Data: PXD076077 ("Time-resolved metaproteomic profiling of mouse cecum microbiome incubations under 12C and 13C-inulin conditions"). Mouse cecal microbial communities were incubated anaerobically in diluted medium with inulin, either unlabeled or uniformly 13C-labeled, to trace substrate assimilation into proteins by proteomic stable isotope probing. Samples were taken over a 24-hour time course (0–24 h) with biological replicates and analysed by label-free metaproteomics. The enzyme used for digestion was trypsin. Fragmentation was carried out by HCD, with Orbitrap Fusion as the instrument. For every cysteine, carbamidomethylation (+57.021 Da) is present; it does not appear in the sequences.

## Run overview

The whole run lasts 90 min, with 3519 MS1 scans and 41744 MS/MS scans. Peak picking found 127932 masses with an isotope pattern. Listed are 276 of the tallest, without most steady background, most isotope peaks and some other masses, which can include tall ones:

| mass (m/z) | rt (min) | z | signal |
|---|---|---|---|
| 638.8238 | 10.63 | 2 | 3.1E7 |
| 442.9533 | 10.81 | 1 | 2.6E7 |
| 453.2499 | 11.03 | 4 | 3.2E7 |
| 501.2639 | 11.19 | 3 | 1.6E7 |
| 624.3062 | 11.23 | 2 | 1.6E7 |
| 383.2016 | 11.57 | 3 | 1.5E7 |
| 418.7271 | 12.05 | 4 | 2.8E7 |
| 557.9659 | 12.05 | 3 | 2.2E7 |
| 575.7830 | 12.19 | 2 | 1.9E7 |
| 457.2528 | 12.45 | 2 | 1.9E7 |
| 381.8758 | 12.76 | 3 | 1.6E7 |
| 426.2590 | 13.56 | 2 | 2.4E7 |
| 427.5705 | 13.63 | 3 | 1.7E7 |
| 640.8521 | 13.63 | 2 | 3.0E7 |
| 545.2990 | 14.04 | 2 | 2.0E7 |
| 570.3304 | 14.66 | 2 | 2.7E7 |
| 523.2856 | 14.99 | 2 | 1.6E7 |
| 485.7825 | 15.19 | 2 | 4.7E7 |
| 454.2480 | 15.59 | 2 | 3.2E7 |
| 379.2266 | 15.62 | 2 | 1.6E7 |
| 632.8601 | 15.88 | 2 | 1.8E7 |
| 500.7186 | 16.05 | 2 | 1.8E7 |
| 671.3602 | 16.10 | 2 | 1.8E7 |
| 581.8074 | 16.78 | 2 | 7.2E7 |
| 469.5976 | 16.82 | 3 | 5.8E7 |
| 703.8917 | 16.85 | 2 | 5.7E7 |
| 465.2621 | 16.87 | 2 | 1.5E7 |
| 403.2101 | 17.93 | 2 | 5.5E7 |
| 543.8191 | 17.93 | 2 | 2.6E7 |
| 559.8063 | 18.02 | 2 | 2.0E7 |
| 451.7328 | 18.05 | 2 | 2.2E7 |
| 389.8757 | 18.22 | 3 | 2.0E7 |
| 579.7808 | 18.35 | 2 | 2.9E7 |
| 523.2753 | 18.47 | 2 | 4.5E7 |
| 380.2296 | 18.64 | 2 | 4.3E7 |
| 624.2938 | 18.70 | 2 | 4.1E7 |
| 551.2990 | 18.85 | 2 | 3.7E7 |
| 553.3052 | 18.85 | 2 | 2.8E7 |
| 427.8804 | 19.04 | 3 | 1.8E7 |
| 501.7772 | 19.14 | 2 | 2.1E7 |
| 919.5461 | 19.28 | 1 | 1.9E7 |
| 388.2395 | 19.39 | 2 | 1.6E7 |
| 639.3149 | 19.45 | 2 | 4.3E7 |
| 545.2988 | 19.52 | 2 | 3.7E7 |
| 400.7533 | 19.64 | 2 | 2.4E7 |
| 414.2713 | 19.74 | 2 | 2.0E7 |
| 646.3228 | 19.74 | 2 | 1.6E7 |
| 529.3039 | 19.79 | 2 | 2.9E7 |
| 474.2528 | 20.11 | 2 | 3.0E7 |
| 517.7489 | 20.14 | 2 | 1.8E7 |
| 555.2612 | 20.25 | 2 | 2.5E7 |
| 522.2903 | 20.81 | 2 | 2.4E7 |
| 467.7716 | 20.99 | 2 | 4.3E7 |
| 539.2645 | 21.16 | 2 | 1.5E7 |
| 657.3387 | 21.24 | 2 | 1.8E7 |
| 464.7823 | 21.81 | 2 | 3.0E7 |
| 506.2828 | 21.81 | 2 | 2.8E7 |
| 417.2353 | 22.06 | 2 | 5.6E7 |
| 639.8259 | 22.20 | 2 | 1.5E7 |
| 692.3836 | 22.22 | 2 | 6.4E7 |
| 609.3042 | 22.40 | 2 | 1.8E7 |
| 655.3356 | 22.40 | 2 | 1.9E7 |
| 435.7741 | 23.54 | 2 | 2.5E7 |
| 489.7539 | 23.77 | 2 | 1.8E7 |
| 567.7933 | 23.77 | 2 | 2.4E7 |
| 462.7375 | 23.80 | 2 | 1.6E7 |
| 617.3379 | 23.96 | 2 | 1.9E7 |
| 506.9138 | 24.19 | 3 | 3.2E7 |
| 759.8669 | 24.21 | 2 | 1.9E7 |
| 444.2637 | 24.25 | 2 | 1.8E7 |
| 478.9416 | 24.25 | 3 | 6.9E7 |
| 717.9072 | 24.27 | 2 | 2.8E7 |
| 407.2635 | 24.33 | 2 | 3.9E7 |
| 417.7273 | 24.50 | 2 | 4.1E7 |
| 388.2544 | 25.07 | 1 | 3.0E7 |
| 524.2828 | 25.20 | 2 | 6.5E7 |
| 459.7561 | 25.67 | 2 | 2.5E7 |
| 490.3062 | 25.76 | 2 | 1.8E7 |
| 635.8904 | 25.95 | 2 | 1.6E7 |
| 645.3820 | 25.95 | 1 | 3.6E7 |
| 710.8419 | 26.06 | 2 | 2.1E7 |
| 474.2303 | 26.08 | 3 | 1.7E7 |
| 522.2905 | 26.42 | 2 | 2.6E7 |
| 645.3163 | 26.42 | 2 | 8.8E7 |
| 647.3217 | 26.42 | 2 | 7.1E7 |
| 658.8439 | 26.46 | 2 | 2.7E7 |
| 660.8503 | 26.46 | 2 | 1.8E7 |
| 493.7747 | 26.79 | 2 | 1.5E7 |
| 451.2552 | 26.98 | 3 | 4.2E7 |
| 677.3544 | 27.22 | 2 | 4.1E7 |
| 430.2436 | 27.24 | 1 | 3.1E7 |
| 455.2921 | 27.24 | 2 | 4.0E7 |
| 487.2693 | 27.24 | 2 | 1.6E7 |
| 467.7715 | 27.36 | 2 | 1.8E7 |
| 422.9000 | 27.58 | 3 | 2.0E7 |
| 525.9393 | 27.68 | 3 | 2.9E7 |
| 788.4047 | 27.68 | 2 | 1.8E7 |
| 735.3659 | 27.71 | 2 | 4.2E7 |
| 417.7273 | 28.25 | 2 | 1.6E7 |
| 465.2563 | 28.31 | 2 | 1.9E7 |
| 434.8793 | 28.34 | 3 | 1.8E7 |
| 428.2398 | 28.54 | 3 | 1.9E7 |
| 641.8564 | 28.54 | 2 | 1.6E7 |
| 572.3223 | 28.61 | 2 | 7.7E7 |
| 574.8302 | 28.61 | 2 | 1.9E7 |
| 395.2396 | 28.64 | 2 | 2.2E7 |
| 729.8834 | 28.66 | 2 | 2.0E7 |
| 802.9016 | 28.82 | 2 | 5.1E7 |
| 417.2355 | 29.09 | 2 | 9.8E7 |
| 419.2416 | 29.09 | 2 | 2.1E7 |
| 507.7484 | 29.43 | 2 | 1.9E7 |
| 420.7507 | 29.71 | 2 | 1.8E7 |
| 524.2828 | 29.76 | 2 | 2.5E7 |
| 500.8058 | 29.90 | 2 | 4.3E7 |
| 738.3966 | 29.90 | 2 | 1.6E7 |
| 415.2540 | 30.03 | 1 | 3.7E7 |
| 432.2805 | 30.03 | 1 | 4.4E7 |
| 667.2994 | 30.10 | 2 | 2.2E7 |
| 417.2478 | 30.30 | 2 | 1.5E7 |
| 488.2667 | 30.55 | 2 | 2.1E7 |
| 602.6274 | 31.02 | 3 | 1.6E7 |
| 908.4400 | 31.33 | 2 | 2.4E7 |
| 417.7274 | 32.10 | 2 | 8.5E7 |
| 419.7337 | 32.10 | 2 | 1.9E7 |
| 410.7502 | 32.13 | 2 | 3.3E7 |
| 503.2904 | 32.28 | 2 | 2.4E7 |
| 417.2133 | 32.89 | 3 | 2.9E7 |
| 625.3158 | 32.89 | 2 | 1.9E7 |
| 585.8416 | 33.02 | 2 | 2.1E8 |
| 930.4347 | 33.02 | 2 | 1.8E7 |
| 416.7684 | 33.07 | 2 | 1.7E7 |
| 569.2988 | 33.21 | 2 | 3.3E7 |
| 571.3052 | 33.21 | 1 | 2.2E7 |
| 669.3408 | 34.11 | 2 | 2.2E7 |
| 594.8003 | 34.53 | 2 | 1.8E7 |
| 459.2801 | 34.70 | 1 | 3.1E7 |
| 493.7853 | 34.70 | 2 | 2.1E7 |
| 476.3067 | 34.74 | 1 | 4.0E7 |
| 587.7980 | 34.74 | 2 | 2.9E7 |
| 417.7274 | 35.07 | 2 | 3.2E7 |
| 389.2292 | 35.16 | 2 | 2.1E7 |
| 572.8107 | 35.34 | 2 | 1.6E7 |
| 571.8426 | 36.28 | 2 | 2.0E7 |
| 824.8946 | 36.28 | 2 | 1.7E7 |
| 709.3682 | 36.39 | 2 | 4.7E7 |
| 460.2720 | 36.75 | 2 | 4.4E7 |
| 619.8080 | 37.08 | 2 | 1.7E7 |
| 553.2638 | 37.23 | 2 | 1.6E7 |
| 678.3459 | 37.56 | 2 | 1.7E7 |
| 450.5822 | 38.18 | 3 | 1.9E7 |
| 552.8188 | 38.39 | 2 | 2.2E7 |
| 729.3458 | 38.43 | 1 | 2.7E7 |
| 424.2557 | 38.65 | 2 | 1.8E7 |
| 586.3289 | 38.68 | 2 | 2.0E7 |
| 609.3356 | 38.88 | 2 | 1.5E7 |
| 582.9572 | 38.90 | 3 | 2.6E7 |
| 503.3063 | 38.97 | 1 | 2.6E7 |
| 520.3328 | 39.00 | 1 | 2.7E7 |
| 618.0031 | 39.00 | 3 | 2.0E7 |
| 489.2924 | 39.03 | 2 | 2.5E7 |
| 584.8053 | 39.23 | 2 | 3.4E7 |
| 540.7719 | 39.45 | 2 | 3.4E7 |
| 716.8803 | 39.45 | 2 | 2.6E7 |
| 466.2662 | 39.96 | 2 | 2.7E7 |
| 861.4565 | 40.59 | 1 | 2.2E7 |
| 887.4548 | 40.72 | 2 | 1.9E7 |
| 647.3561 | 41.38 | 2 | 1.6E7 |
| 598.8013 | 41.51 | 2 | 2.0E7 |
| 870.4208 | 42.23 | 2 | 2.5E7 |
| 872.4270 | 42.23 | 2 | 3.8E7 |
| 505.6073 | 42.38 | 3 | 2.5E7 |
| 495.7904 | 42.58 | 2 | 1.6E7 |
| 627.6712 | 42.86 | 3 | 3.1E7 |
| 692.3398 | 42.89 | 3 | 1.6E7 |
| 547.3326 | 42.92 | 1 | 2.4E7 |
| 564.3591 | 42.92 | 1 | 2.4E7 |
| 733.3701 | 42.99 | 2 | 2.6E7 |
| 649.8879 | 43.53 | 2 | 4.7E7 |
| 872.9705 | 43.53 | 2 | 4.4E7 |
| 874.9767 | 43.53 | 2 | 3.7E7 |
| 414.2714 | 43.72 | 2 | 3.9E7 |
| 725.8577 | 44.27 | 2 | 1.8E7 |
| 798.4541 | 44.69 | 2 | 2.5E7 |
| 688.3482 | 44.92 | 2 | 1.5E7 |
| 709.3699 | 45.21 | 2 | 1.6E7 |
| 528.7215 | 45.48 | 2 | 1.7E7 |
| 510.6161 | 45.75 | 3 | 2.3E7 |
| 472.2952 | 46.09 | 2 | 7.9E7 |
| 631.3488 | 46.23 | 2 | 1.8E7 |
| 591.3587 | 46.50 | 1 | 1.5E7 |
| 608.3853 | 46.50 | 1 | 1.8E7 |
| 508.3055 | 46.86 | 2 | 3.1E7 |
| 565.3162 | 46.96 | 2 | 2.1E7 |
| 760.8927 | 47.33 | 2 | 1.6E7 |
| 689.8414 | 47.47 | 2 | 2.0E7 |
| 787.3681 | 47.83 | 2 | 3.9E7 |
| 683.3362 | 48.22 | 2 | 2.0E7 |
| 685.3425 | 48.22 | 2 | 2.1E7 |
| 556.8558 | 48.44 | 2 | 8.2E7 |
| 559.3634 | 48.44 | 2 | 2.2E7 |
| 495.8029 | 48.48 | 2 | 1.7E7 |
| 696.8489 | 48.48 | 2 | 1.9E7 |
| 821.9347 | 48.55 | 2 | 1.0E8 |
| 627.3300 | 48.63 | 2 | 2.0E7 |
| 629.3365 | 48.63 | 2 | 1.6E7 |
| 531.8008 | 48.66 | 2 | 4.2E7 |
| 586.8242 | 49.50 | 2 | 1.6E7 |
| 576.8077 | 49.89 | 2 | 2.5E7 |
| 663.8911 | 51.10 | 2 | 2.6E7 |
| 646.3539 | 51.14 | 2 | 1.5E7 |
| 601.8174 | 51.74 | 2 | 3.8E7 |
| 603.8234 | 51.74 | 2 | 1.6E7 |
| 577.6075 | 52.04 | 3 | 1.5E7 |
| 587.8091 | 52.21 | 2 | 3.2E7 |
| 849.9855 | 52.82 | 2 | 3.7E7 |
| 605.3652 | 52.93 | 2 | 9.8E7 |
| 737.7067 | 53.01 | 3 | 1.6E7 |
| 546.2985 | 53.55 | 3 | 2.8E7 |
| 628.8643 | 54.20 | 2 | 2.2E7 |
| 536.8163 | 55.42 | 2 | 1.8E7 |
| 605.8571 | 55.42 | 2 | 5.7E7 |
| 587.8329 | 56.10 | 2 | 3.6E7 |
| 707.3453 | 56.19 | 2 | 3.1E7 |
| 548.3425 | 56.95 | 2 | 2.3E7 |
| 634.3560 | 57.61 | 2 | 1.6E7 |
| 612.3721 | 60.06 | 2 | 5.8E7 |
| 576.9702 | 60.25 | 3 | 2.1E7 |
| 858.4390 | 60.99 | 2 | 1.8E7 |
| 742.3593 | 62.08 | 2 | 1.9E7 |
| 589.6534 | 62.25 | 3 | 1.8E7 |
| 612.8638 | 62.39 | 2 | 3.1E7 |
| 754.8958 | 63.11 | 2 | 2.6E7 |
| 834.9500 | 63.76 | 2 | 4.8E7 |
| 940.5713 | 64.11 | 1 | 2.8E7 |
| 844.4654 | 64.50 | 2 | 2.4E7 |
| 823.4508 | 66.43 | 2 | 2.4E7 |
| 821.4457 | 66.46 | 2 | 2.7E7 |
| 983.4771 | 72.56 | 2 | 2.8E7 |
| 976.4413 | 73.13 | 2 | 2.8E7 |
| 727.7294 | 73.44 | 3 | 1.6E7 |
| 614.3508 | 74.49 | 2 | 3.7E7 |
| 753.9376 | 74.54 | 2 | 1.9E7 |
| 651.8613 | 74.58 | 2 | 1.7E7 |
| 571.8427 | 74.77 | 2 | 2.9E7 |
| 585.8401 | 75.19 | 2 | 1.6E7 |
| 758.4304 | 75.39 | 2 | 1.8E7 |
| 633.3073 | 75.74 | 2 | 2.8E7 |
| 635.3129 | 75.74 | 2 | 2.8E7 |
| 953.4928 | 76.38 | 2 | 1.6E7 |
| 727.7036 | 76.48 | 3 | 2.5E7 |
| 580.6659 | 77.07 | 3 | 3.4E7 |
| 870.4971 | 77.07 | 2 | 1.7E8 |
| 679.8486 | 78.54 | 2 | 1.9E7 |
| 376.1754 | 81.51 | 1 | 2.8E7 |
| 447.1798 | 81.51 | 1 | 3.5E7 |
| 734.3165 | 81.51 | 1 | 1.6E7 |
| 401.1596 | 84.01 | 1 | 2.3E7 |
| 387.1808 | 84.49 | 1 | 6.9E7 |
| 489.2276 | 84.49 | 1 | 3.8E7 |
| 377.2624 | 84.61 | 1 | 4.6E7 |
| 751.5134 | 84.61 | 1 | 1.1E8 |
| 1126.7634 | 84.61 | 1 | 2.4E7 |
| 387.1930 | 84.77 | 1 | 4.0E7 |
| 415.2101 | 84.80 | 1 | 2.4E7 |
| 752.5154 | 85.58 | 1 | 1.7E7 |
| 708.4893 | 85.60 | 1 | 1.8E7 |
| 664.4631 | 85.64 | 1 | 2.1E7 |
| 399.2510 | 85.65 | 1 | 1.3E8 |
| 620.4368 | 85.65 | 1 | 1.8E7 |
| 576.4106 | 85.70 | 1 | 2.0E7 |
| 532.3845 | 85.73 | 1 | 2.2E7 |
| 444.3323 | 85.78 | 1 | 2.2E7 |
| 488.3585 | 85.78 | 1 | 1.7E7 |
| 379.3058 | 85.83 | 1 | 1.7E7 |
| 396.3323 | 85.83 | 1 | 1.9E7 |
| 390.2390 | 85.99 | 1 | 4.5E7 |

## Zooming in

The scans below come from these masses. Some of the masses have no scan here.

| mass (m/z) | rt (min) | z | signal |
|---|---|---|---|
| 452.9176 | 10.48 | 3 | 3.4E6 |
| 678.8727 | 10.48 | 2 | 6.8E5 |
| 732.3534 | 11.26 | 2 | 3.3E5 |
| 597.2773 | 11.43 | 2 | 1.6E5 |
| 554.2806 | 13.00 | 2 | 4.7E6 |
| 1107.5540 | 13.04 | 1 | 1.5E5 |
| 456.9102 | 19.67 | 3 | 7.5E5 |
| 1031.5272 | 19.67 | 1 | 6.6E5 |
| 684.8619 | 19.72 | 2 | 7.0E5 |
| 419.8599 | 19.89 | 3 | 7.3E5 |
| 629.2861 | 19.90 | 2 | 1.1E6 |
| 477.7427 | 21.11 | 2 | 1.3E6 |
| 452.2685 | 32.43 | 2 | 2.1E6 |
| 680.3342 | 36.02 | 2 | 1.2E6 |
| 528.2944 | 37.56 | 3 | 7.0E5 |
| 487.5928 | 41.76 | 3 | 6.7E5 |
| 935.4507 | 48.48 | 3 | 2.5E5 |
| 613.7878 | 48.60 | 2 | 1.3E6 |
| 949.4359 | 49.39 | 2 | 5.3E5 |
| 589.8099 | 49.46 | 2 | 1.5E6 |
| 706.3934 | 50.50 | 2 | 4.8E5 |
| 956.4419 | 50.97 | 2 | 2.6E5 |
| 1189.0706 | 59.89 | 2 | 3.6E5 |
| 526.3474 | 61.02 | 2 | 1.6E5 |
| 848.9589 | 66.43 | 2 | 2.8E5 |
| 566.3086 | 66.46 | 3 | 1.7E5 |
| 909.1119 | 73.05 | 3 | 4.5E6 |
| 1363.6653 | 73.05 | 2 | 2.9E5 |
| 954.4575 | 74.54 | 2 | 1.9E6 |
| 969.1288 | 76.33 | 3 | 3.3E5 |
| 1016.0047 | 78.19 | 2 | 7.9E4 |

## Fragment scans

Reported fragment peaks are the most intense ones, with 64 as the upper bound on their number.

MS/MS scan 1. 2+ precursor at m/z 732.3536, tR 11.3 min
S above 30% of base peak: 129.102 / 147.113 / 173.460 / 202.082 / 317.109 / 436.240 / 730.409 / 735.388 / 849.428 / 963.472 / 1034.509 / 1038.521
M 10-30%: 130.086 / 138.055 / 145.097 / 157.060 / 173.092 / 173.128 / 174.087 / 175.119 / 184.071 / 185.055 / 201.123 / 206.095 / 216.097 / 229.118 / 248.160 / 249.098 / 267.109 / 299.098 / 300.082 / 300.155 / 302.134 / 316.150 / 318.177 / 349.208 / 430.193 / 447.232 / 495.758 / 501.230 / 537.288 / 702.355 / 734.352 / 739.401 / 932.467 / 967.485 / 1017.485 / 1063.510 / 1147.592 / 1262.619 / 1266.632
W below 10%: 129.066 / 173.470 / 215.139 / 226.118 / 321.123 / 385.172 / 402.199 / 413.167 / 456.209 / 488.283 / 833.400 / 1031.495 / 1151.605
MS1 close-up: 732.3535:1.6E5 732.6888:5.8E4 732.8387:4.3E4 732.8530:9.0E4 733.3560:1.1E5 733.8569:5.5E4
Best match: NSDLANNPTTSTTK
Reliability: 99%
Fragment assignments:
y1-18	129.102
y1-17	130.086
y1	147.113
a2	174.087
b2-18	184.071
b2-17	185.055
DL-28 internal	201.123
b2	202.082
DL internal	229.118
y2	248.160
b3-18	299.098
b3-17	300.082
DLA internal	300.155
SDL internal	316.150
b3	317.109
y3	349.208
a4	402.199
b4-17	413.167
b4	430.193
y4	436.240
b5	501.230
y5	537.288
y7	735.388
y8	849.428
y9	963.472
y10-17	1017.485
y10	1034.509
y11	1147.592
y12	1262.619

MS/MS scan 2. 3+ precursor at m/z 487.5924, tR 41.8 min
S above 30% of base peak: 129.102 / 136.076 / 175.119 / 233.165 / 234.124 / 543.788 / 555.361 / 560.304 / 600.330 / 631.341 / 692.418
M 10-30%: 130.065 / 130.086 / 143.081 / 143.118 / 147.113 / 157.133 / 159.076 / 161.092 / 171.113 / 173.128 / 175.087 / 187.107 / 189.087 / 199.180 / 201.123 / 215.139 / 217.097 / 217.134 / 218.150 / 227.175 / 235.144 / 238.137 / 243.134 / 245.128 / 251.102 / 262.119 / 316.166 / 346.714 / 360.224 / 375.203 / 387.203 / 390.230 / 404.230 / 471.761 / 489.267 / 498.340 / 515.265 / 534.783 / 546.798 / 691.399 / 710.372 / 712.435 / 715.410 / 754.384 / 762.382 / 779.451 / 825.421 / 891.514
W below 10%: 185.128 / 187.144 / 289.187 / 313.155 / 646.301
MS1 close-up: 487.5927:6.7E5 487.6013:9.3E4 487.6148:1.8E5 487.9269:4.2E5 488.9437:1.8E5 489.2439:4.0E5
Best match: NFIGSYSHGPLLR
Reliability: 99%
Fragment assignments:
immonium Y	136.076
y1	175.119
a2	234.124
b2	262.119
y6(2+)	346.714
b3	375.203
y7(2+)	390.230
y8(2+)	471.761
y4	498.340
y10-18(2+)	534.783
y10(2+)	543.788
y5	555.361
y11(2+)	600.330
y6	692.418
y7	779.451

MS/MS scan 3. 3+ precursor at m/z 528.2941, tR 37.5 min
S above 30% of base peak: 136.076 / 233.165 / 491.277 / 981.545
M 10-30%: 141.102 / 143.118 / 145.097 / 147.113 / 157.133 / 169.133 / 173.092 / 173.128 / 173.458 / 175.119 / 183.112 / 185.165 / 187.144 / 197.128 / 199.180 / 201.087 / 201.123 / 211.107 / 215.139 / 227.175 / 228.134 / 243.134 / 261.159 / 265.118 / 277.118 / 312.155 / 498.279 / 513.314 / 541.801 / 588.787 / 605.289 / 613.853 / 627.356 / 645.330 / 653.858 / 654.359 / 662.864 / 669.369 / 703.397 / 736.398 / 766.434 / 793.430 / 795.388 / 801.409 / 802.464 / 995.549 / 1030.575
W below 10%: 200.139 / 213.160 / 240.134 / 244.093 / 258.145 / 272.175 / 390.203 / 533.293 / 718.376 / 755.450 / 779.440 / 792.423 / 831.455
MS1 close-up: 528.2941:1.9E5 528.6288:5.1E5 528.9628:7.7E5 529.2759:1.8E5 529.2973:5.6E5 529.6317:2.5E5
Best match: QVEPVVTDDLNLLK
Reliability: 90%
Fragment assignments:
y1	147.113
y3(2+)	187.144
a2	200.139
b2-17	211.107
b2	228.134
y11(2+)	613.853
y12-18(2+)	669.369
y9	1030.575

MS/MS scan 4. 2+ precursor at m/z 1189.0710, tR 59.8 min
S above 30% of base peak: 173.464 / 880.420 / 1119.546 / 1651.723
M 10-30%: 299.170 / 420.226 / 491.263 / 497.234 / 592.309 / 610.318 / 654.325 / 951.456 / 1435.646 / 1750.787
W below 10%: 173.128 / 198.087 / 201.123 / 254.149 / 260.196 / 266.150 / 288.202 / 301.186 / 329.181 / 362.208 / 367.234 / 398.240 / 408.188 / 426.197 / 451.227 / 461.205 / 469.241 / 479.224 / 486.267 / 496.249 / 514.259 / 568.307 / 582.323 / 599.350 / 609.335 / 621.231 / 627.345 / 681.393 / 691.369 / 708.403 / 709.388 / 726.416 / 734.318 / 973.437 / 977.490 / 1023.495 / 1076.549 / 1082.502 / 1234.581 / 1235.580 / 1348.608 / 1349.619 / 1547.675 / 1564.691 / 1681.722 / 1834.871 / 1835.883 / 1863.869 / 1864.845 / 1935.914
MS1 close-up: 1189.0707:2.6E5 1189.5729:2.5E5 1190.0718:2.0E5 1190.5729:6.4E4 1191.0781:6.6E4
Best match: unidentified

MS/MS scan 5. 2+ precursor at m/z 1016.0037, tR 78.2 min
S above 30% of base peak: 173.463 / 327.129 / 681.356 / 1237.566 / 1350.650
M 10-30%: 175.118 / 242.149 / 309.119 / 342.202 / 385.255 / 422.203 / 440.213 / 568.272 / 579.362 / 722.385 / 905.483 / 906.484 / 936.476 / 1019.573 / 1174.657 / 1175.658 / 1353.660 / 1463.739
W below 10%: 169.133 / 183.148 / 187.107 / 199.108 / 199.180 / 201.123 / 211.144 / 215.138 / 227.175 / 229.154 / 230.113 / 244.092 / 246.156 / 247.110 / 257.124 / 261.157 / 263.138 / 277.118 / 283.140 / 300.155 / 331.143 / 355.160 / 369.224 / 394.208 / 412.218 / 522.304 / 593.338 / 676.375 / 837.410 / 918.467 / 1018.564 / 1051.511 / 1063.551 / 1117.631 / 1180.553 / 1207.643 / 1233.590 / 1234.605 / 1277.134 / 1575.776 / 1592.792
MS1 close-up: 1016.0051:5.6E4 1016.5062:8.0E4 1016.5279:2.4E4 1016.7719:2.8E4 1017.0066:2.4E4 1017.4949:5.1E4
Best match: AN[-17.0265]GTLQLIGEDVDEAYLAR
Reliability: 70%
Fragment assignments:
y1	175.118
LI-28 internal	199.180
TL internal	215.138
LI internal	227.175
LQ internal	242.149
y2	246.156
IGE internal	300.155
b4-18	309.119
b4	327.129
a5	412.218
b5-18	422.203
b5	440.213
y4	522.304
b6	568.272
y5	593.338
b7	681.356
y6	722.385
y7	837.410
y8-18	918.467
y8	936.476
y9	1051.511
y10	1180.553
y11	1237.566
y12	1350.650
y13	1463.739

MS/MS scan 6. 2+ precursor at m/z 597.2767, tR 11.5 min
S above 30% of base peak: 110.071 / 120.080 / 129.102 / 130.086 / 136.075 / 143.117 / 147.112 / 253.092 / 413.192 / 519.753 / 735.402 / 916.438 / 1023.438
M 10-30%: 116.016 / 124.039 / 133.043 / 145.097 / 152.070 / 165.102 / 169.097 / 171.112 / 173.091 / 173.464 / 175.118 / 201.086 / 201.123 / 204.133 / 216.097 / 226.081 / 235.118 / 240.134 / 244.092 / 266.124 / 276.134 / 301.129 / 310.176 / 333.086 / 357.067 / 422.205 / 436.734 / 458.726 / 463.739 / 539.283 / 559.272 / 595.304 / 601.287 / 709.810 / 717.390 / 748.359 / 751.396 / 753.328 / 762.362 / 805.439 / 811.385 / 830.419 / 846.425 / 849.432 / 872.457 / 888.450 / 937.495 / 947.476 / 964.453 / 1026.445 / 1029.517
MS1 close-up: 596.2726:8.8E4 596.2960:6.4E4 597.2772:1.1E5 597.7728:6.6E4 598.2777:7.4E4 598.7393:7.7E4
Best match: AVDDATQASMGK
Reliability: 90%
Fragment assignments:
y1-18	129.102
y1-17	130.086
a2	143.117
y1	147.112
b2	171.112
y2	204.133
y4	422.205
y10	1023.438

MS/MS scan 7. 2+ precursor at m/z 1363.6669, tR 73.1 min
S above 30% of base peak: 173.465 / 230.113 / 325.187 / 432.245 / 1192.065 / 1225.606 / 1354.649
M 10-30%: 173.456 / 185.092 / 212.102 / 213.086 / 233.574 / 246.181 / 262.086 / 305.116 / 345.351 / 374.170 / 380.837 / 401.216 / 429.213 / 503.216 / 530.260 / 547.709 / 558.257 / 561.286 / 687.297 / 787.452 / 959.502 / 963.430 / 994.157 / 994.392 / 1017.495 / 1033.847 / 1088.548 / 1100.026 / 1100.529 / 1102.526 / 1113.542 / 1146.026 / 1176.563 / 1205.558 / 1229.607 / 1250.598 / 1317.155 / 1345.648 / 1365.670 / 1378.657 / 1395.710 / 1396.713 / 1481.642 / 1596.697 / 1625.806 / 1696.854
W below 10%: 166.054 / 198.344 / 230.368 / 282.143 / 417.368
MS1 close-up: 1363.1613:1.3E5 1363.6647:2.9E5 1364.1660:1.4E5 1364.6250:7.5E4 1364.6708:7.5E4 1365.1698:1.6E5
Best match: QTLPSPFEEATEGLHEGDIIEGEVK selected as M+1
Reliability: 99%
Fragment assignments:
PS internal	185.092
b2-18	212.102
b2-17	213.086
b2	230.113
y2	246.181
PSP internal	282.143
b3-18	325.187
PFE internal	374.170
PSPF internal	429.213
y4	432.245
PFEE internal	503.216
PSPFE internal	558.257
y5	561.286
PSPFEE internal	687.297
y7	787.452
y9	959.502
y10	1088.548
y20(2+)	1100.026
b10	1100.529
y22(2+)	1192.065
y11	1225.606
precursor-17(2+)	1354.649
y13	1395.710
y13+i	1396.713
y15	1625.806
y16	1696.854

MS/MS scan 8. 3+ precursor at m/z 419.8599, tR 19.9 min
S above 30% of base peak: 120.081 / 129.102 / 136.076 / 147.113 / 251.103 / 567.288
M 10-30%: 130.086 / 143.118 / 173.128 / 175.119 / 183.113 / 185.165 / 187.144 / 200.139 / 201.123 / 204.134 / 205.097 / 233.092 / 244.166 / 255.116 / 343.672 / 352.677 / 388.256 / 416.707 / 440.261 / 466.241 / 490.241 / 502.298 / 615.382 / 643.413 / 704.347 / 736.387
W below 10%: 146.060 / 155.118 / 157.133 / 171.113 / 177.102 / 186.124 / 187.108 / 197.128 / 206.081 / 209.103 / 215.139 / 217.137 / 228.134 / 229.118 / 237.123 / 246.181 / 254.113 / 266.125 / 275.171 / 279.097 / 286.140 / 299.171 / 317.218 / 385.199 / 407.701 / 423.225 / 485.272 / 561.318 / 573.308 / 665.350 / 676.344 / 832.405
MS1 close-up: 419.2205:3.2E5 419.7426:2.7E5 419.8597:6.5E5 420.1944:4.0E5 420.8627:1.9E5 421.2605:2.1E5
Best match: DYFGAHTYQR
Reliability: 99%
Fragment assignments:
immonium F	120.081
immonium Y	136.076
y1	175.119
FG-28 internal	177.102
FG internal	205.097
AH internal	209.103
a2	251.103
GAH internal	266.125
b2	279.097
y5-18(2+)	343.672
y5(2+)	352.677
y7-18(2+)	407.701
y7(2+)	416.707
y3	466.241
y8(2+)	490.241
y4	567.288
y5	704.347
y7	832.405

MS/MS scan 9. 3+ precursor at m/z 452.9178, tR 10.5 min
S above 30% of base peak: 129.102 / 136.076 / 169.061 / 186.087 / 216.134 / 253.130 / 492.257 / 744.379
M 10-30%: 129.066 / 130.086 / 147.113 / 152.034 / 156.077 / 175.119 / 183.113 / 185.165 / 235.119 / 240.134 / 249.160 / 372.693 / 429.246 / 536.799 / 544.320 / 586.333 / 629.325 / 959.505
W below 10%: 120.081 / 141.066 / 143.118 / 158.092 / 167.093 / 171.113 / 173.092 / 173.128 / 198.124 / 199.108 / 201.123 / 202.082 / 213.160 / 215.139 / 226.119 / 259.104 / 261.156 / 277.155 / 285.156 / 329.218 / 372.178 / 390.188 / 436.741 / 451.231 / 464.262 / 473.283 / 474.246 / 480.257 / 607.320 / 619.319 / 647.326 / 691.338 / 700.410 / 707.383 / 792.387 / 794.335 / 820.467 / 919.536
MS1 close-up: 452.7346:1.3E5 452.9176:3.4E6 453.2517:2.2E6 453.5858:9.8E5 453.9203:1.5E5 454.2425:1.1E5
Best match: GQVLSKPGSIHPH
Reliability: 99%
Fragment assignments:
y1	156.077
a2	158.092
b2-17	169.061
b2	186.087
y2-18	235.119
y2	253.130
b3	285.156
LSK internal	329.218
y3-18	372.178
y7(2+)	372.693
y3	390.188
y8(2+)	436.741
y9(2+)	480.257
PGSIH internal	492.257
y10(2+)	536.799
y11(2+)	586.333
y6	647.326
y7	744.379
y9	959.505

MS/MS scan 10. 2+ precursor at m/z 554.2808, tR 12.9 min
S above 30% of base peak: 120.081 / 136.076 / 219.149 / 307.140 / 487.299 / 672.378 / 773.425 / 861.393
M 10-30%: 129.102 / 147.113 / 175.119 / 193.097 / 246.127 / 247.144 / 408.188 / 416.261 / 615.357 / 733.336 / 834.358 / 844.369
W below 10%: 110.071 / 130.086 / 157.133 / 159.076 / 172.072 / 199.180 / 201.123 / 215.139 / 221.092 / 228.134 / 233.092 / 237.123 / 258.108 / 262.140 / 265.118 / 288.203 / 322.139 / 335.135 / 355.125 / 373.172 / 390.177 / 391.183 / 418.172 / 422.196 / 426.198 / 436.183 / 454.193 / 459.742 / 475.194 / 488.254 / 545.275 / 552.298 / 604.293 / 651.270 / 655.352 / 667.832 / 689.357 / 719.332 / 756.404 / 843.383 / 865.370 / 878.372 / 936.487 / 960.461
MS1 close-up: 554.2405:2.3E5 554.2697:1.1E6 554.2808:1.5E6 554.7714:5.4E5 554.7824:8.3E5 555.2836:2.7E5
Best match: GGGYTGQAGAIR
Reliability: 99%
Fragment assignments:
immonium Y	136.076
TG internal	159.076
b3	172.072
y1	175.119
GY-28 internal	193.097
GY internal	221.092
YT-28 internal	237.123
YT internal	265.118
y2	288.203
a4	307.140
GYT internal	322.139
b4	335.135
a5	408.188
y4	416.261
b5-18	418.172
b5	436.183
y9-18(2+)	459.742
b6-18	475.194
y5	487.299
y10-18(2+)	488.254
precursor-18(2+)	545.275
y6	615.357
y7-17	655.352
y7	672.378
y8-17	756.404
y8	773.425
y9	936.487

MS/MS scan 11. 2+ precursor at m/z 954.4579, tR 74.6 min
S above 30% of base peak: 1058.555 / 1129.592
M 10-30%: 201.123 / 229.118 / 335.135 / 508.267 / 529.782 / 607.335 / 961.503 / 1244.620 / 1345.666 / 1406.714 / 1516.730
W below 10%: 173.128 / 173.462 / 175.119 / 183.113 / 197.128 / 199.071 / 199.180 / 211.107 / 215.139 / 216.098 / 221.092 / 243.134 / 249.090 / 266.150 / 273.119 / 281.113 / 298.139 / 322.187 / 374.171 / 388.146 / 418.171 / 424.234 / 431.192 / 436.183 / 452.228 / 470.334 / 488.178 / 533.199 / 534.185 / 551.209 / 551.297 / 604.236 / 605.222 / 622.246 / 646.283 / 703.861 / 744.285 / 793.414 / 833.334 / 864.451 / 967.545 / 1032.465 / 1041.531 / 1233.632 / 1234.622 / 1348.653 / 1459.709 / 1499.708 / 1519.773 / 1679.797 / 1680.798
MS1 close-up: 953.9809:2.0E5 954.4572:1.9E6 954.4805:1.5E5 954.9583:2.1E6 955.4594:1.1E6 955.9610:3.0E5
Best match: EVYGNTDAPPAWVWFR
Reliability: 99%
Fragment assignments:
y1	175.119
a2	201.123
b2-18	211.107
NT internal	216.098
YG internal	221.092
b2	229.118
APP internal	266.150
GNT internal	273.119
y2	322.187
YGN internal	335.135
b3-18	374.171
GNTD internal	388.146
b4-18	431.192
YGNT internal	436.183
PPAW internal	452.228
y3	508.267
y8(2+)	529.782
PPAWV internal	551.297
y4	607.335
b6-18	646.283
y5	793.414
b8-17	833.334
y6	864.451
y7	961.503
y8-17	1041.531
y8	1058.555
y9	1129.592
y10	1244.620
y11	1345.666
y12	1459.709
y13-17	1499.708
y13	1516.730
y14	1679.797
y14+i	1680.798

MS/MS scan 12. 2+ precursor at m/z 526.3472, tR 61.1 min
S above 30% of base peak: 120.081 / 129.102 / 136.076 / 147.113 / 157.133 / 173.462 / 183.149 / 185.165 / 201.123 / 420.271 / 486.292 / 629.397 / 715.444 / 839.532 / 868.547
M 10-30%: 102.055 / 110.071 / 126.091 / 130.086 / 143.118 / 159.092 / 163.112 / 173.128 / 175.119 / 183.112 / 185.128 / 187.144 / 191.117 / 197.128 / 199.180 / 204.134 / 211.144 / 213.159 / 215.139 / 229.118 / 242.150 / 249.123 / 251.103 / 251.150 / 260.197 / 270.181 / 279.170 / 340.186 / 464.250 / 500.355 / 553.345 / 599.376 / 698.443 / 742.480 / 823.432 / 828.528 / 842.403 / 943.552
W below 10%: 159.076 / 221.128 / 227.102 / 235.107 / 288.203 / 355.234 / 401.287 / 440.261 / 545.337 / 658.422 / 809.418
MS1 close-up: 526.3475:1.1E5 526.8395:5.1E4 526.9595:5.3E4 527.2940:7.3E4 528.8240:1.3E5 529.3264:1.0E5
Best match: IVPLEVIIR
Reliability: 99%
Fragment assignments:
immonium E	102.055
y1	175.119
a2	185.165
b2	213.159
y2	288.203
PLE internal	340.186
y3	401.287
y7(2+)	420.271
y4	500.355
y5	629.397
y6	742.480
y7	839.532

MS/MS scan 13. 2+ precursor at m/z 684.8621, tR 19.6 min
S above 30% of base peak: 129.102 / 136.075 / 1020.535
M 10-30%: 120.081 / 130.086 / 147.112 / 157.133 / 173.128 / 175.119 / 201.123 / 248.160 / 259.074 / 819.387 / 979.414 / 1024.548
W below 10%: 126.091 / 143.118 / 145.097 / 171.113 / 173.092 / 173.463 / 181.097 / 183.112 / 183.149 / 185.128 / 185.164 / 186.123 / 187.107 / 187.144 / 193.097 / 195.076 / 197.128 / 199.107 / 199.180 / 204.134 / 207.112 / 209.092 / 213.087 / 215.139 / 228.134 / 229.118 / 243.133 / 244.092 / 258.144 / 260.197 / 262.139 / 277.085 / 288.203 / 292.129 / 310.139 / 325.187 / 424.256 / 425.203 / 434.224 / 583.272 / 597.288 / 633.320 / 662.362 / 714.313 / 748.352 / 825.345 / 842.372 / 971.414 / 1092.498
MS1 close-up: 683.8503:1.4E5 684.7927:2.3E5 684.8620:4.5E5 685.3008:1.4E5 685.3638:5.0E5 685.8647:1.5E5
Best match: GYKPLNVYGETK
Reliability: 90%
Fragment assignments:
y1-18	129.102
y1-17	130.086
immonium Y	136.075
y1	147.112
a2	193.097
y2	248.160
PLN internal	325.187
PLNV internal	424.256
y4	434.224
y5	597.288
y9	1020.535
Likely co-fragmented peptide: EM[+15.9949]ICADTVEER (2+, m/z 684.79): y1 175.119, b2 277.085, y5 633.320, y7 819.387, y8 979.414, y9 1092.498

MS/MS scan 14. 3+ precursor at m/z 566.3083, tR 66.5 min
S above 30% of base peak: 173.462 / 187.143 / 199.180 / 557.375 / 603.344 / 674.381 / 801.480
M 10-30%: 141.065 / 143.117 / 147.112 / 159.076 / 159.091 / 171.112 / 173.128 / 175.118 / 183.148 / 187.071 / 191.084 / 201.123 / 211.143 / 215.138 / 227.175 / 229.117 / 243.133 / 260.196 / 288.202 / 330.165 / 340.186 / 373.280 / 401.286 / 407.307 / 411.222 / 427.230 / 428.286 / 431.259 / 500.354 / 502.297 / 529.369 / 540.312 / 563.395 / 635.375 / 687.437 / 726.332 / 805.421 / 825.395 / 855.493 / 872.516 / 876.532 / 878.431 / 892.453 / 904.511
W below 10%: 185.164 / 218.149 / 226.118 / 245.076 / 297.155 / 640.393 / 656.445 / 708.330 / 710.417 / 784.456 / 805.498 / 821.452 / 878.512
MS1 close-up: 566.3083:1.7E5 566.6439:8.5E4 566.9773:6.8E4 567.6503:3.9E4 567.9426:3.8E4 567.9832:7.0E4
Best match: ADEPLEAVANGTGVLLK
Reliability: 99%
Fragment assignments:
y1	147.112
a2	159.076
b2	187.071
y3(2+)	187.143
y2	260.196
EPL internal	340.186
y3	373.280
PLEA internal	411.222
y5	529.369
y7	687.437
b7	726.332
y8-17	784.456
y8	801.480
b8	825.395
y9-17	855.493
y9	872.516

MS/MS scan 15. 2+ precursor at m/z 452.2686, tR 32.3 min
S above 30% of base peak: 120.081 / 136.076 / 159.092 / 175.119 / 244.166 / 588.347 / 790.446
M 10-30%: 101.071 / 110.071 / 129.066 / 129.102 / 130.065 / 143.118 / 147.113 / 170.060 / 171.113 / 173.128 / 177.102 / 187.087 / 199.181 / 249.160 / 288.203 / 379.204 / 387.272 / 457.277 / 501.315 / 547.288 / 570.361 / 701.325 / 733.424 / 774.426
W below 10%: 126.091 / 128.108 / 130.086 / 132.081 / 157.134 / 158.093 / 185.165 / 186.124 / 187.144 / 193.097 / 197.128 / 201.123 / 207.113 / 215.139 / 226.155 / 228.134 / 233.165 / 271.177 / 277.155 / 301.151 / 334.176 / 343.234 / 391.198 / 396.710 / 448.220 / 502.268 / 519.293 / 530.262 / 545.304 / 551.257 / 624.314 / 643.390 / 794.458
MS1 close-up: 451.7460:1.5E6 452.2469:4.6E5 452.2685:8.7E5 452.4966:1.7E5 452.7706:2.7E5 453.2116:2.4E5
Best match: LGYLNVPK
Reliability: 99%
Fragment assignments:
y1-18	129.102
y1-17	130.086
immonium Y	136.076
a2	143.118
y1	147.113
b2	171.113
y2-18	226.155
y2	244.166
b3	334.176
y3	343.234
YLN internal	391.198
GYLN internal	448.220
y4	457.277
y5	570.361
y6	733.424
y7	790.446

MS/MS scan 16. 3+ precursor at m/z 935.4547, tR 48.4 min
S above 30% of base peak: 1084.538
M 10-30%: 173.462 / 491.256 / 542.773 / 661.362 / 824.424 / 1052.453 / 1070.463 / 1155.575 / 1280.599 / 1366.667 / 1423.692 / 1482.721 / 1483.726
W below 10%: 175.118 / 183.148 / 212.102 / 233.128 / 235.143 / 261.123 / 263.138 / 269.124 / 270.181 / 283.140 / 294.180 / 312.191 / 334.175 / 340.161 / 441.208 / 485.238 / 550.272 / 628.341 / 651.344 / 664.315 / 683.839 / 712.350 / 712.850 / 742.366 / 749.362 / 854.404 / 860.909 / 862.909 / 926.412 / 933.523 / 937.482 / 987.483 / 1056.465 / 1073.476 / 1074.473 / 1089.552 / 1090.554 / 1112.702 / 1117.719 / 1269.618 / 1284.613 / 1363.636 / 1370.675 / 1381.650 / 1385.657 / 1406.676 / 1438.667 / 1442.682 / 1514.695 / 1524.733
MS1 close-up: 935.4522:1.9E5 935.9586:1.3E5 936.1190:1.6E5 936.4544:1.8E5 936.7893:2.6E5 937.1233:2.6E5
Best match: ANQVHNFDGSPLTGPNAPYYGISTQR
Reliability: 99%
Fragment assignments:
y1	175.118
PN internal	212.102
PY-28 internal	233.128
PY internal	261.123
GPN internal	269.124
PNA internal	283.140
PLT-18 internal	294.180
PLT internal	312.191
YGI internal	334.175
GPNA internal	340.161
y8-18(2+)	485.238
y4	491.256
y9(2+)	542.773
b5	550.272
y6	661.362
b6	664.315
y12(2+)	683.839
y13(2+)	712.350
y13(2+)+i	712.850
y7	824.424
b17(2+)	860.909
b8	926.412
y8	987.483
b10-18	1052.453
b10	1070.463
y9	1084.538
y10	1155.575
y11	1269.618
b12	1280.599
b13-18	1363.636
y12	1366.667
b13	1381.650
y13-17	1406.676
y13	1423.692
b14	1438.667
y14	1524.733

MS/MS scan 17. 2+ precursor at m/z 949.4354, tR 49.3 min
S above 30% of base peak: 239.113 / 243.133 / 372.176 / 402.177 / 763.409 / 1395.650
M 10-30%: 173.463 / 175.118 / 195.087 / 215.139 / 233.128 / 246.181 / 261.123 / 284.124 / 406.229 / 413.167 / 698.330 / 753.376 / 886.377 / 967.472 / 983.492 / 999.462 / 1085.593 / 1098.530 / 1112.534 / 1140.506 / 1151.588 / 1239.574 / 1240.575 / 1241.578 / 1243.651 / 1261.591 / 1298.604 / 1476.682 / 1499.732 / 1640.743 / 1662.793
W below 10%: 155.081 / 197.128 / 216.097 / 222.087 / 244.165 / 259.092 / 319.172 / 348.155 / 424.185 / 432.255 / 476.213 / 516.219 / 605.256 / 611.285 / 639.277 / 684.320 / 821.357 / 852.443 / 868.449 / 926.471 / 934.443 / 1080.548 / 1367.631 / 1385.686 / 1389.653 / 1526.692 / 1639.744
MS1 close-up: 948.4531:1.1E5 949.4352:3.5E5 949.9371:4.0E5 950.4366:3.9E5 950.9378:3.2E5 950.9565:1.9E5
Best match: LEEMPGEEGYPAYLGSR
Reliability: 99%
Fragment assignments:
PG internal	155.081
y1	175.118
a2	215.139
YP-28 internal	233.128
b2	243.133
EE internal	259.092
YP internal	261.123
PGE internal	284.124
y3	319.172
b3	372.176
PGEE internal	413.167
y4	432.255
b6-18	639.277
y13(2+)	698.330
y7	763.409
y8	926.471
y9	983.492
y10	1112.534
y11	1241.578
y12	1298.604
y13	1395.650
y14	1526.692

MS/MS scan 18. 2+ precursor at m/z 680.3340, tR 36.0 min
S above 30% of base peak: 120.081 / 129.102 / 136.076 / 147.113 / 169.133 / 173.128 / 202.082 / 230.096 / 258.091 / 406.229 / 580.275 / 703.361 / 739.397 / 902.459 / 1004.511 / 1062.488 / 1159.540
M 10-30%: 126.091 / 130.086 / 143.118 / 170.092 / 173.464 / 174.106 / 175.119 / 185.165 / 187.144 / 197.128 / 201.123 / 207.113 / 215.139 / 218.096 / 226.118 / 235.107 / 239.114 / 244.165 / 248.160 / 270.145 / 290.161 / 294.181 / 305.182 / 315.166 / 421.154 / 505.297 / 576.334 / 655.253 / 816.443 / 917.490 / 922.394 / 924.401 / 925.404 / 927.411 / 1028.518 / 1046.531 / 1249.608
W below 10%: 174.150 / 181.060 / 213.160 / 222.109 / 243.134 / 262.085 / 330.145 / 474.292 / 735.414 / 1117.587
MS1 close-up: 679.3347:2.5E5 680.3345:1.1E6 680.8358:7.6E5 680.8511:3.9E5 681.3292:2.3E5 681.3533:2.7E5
Best match: SLPCYYAVTGTK
Reliability: 99%
Fragment assignments:
y1-18	129.102
y1-17	130.086
immonium Y	136.076
y1	147.113
a2	173.128
b2	201.123
YA-28 internal	207.113
PC-28 internal	230.096
YA internal	235.107
y2	248.160
PC internal	258.091
y3	305.182
y4	406.229
PCY internal	421.154
y5	505.297
y6	576.334
y10(2+)	580.275
PCYYA internal	655.253
y7	739.397
y8	902.459
y9	1062.488
y10	1159.540

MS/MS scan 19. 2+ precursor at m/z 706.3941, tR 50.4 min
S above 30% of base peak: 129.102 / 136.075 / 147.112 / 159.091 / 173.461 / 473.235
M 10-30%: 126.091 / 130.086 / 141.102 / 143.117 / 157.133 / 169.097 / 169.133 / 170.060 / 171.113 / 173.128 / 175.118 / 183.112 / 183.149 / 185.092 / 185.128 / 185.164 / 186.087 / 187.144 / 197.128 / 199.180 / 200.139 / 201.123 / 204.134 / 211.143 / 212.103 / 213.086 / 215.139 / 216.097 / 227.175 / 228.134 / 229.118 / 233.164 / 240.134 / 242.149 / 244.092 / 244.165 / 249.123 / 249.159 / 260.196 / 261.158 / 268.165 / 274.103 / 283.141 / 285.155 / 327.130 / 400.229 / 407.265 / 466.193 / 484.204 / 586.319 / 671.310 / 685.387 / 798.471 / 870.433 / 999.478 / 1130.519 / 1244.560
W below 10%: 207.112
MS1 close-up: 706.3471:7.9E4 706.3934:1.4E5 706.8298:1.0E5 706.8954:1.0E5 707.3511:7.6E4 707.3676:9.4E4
Best match: QGVDTLIVIPNDK
Reliability: 99%
Fragment assignments:
y1-18	129.102
y1-17	130.086
y1	147.112
b2	186.087
b3	285.155
y4	473.235
b5-17	484.204
y5	586.319
y6	685.387
y7	798.471

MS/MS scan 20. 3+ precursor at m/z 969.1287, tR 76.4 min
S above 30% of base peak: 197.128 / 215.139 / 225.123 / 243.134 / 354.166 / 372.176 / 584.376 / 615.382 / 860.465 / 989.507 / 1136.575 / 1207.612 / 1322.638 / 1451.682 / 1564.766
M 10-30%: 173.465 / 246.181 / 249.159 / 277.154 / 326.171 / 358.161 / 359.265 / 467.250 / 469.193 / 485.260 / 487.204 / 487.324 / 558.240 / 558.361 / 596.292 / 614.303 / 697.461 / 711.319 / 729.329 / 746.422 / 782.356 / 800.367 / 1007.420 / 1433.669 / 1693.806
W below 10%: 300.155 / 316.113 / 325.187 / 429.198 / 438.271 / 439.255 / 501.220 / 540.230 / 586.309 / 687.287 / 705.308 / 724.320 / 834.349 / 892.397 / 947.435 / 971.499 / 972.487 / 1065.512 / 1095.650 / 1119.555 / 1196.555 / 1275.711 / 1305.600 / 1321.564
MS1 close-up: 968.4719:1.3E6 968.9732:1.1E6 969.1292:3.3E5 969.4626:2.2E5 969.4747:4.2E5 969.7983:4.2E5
Best match: YLIEDEEDPNSENDFGNNIIPNLLK
Reliability: 90%
Fragment assignments:
a2	249.159
b2	277.154
y4	487.324
y5	584.376
y6	697.461
b7	892.397
b8	1007.420
y10	1095.650
Likely co-fragmented peptide: EIELEDAFENMGAQLVK (2+, m/z 968.47): b2 243.134, y2 246.181, y3 359.265, b3 372.176, b4 485.260, y5 558.361, b5 614.303, y6 615.382, b6 729.329, y7 746.422, b7 800.367, y8 860.465, b8 947.435, y9 989.507, y10 1136.575, y11 1207.612, b11 1321.564, y12 1322.638, y13 1451.682, y14 1564.766, y15 1693.806

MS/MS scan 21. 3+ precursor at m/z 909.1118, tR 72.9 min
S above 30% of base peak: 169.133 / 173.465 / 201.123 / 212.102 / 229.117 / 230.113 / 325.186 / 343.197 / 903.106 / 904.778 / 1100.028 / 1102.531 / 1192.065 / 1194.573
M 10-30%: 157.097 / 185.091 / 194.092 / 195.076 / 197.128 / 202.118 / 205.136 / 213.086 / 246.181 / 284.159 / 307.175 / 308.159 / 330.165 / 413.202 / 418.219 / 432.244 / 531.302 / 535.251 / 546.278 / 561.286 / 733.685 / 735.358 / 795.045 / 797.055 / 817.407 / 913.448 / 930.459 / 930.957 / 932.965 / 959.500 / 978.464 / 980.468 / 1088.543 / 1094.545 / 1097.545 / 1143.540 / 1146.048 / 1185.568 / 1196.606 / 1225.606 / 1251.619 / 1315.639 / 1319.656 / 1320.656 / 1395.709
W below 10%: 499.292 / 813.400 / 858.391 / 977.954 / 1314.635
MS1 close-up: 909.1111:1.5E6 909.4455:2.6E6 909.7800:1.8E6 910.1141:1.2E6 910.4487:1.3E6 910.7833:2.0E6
Best match: QTLPSPFEEATEGLHEGDIIEGEVK
Reliability: 99%
Fragment assignments:
a2	202.118
b2-18	212.102
b2-17	213.086
b2	230.113
y2	246.181
b3-18	325.186
b3	343.197
y4	432.244
y5	561.286
y22(3+)	795.045
y15(2+)	813.400
precursor-18(3+)	903.106
y17(2+)	913.448
y9	959.500
y18(2+)	977.954
y18(2+)+i	978.464
y10	1088.543
y20(2+)	1100.028
y21(2+)	1143.540
y22(2+)	1192.065
y11	1225.606
y13	1395.709

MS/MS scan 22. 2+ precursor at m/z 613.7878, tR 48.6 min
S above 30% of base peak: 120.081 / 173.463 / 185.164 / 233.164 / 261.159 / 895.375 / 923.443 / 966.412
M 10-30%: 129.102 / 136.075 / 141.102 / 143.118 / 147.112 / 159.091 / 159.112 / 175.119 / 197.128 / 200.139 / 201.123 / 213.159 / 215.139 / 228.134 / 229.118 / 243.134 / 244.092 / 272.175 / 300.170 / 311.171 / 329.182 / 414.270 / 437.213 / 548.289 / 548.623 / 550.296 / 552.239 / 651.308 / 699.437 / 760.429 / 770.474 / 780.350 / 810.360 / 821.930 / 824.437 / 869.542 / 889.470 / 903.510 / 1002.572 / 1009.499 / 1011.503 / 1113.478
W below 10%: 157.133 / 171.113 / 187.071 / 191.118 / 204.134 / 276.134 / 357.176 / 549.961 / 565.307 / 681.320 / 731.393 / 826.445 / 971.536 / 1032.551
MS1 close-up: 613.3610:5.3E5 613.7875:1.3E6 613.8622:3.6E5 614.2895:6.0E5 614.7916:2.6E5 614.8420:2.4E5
Best match: LFADEVDFDR
Reliability: 99%
Fragment assignments:
immonium F	120.081
y1	175.119
a2	233.164
b2	261.159
y3	437.213
y4	552.239
y5	651.308
y6	780.350
y7	895.375
y8	966.412
y9	1113.478

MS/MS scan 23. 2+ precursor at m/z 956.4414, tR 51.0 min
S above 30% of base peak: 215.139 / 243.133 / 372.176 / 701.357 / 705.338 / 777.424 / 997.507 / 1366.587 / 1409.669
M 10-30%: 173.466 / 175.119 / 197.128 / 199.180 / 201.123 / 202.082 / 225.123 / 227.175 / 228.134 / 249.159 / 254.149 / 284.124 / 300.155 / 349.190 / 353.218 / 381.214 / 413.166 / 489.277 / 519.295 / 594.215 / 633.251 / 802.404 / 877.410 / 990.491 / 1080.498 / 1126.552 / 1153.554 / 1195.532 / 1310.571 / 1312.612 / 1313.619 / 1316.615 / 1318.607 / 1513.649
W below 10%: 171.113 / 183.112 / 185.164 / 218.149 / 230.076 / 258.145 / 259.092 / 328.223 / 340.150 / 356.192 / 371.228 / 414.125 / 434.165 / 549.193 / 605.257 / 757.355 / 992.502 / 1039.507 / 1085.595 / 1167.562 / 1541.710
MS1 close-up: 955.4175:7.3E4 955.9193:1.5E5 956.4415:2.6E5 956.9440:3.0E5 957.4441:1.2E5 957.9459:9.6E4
Best match: LEEMPGEEGYPAYLASR
Reliability: 40%
Alternatives: LEEMPGEEGYPAYLGTR, 35%
Fragment assignments (first sequence):
y1	175.119
a2	215.139
b2-18	225.123
b2	243.133
PGE internal	284.124
b3	372.176
PGEE internal	413.166
PGEEGY internal	633.251
y13(2+)	705.338
y7	777.424
y9	997.507
y10	1126.552
y12	1312.612
y12+i	1313.619
y13	1409.669
Likely co-fragmented peptide: ELGVFGNDYDTPDGTGVR (2+, m/z 956.44): b3 300.155, y5 489.277, y7 701.357, y8 802.404, y10 1080.498, y13 1366.587, y14 1513.649

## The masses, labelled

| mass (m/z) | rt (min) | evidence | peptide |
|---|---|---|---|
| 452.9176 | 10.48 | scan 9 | GQVLSKPGSIHPH |
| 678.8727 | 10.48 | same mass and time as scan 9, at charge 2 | GQVLSKPGSIHPH |
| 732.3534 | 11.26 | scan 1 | NSDLANNPTTSTTK |
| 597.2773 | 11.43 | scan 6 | AVDDATQASMGK |
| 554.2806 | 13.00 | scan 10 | GGGYTGQAGAIR |
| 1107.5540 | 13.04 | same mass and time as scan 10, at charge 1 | GGGYTGQAGAIR |
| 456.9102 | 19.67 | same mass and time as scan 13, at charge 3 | GYKPLNVYGETK |
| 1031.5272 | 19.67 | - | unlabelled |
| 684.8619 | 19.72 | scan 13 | GYKPLNVYGETK |
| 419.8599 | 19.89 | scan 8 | DYFGAHTYQR |
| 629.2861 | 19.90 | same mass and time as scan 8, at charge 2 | DYFGAHTYQR |
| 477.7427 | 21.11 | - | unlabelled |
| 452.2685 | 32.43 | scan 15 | LGYLNVPK |
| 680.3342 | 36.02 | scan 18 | SLPCYYAVTGTK |
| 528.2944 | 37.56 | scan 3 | QVEPVVTDDLNLLK |
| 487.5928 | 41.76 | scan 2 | NFIGSYSHGPLLR |
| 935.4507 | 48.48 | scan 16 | ANQVHNFDGSPLTGPNAPYYGISTQR |
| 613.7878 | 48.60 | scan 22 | LFADEVDFDR |
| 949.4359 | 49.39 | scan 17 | LEEMPGEEGYPAYLGSR |
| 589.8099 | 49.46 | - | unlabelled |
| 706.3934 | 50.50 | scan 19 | QGVDTLIVIPNDK |
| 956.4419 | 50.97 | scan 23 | LEEMPGEEGYPAYLASR (only a guess) |
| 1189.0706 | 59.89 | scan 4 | unlabelled |
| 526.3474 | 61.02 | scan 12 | IVPLEVIIR |
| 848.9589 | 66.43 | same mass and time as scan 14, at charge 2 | ADEPLEAVANGTGVLLK |
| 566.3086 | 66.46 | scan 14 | ADEPLEAVANGTGVLLK |
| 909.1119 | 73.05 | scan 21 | QTLPSPFEEATEGLHEGDIIEGEVK |
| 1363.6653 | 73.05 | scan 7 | QTLPSPFEEATEGLHEGDIIEGEVK selected as M+1 |
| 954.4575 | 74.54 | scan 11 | EVYGNTDAPPAWVWFR |
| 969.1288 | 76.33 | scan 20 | YLIEDEEDPNSENDFGNNIIPNLLK |
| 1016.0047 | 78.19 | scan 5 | AN[-17.0265]GTLQLIGEDVDEAYLAR (uncertain) |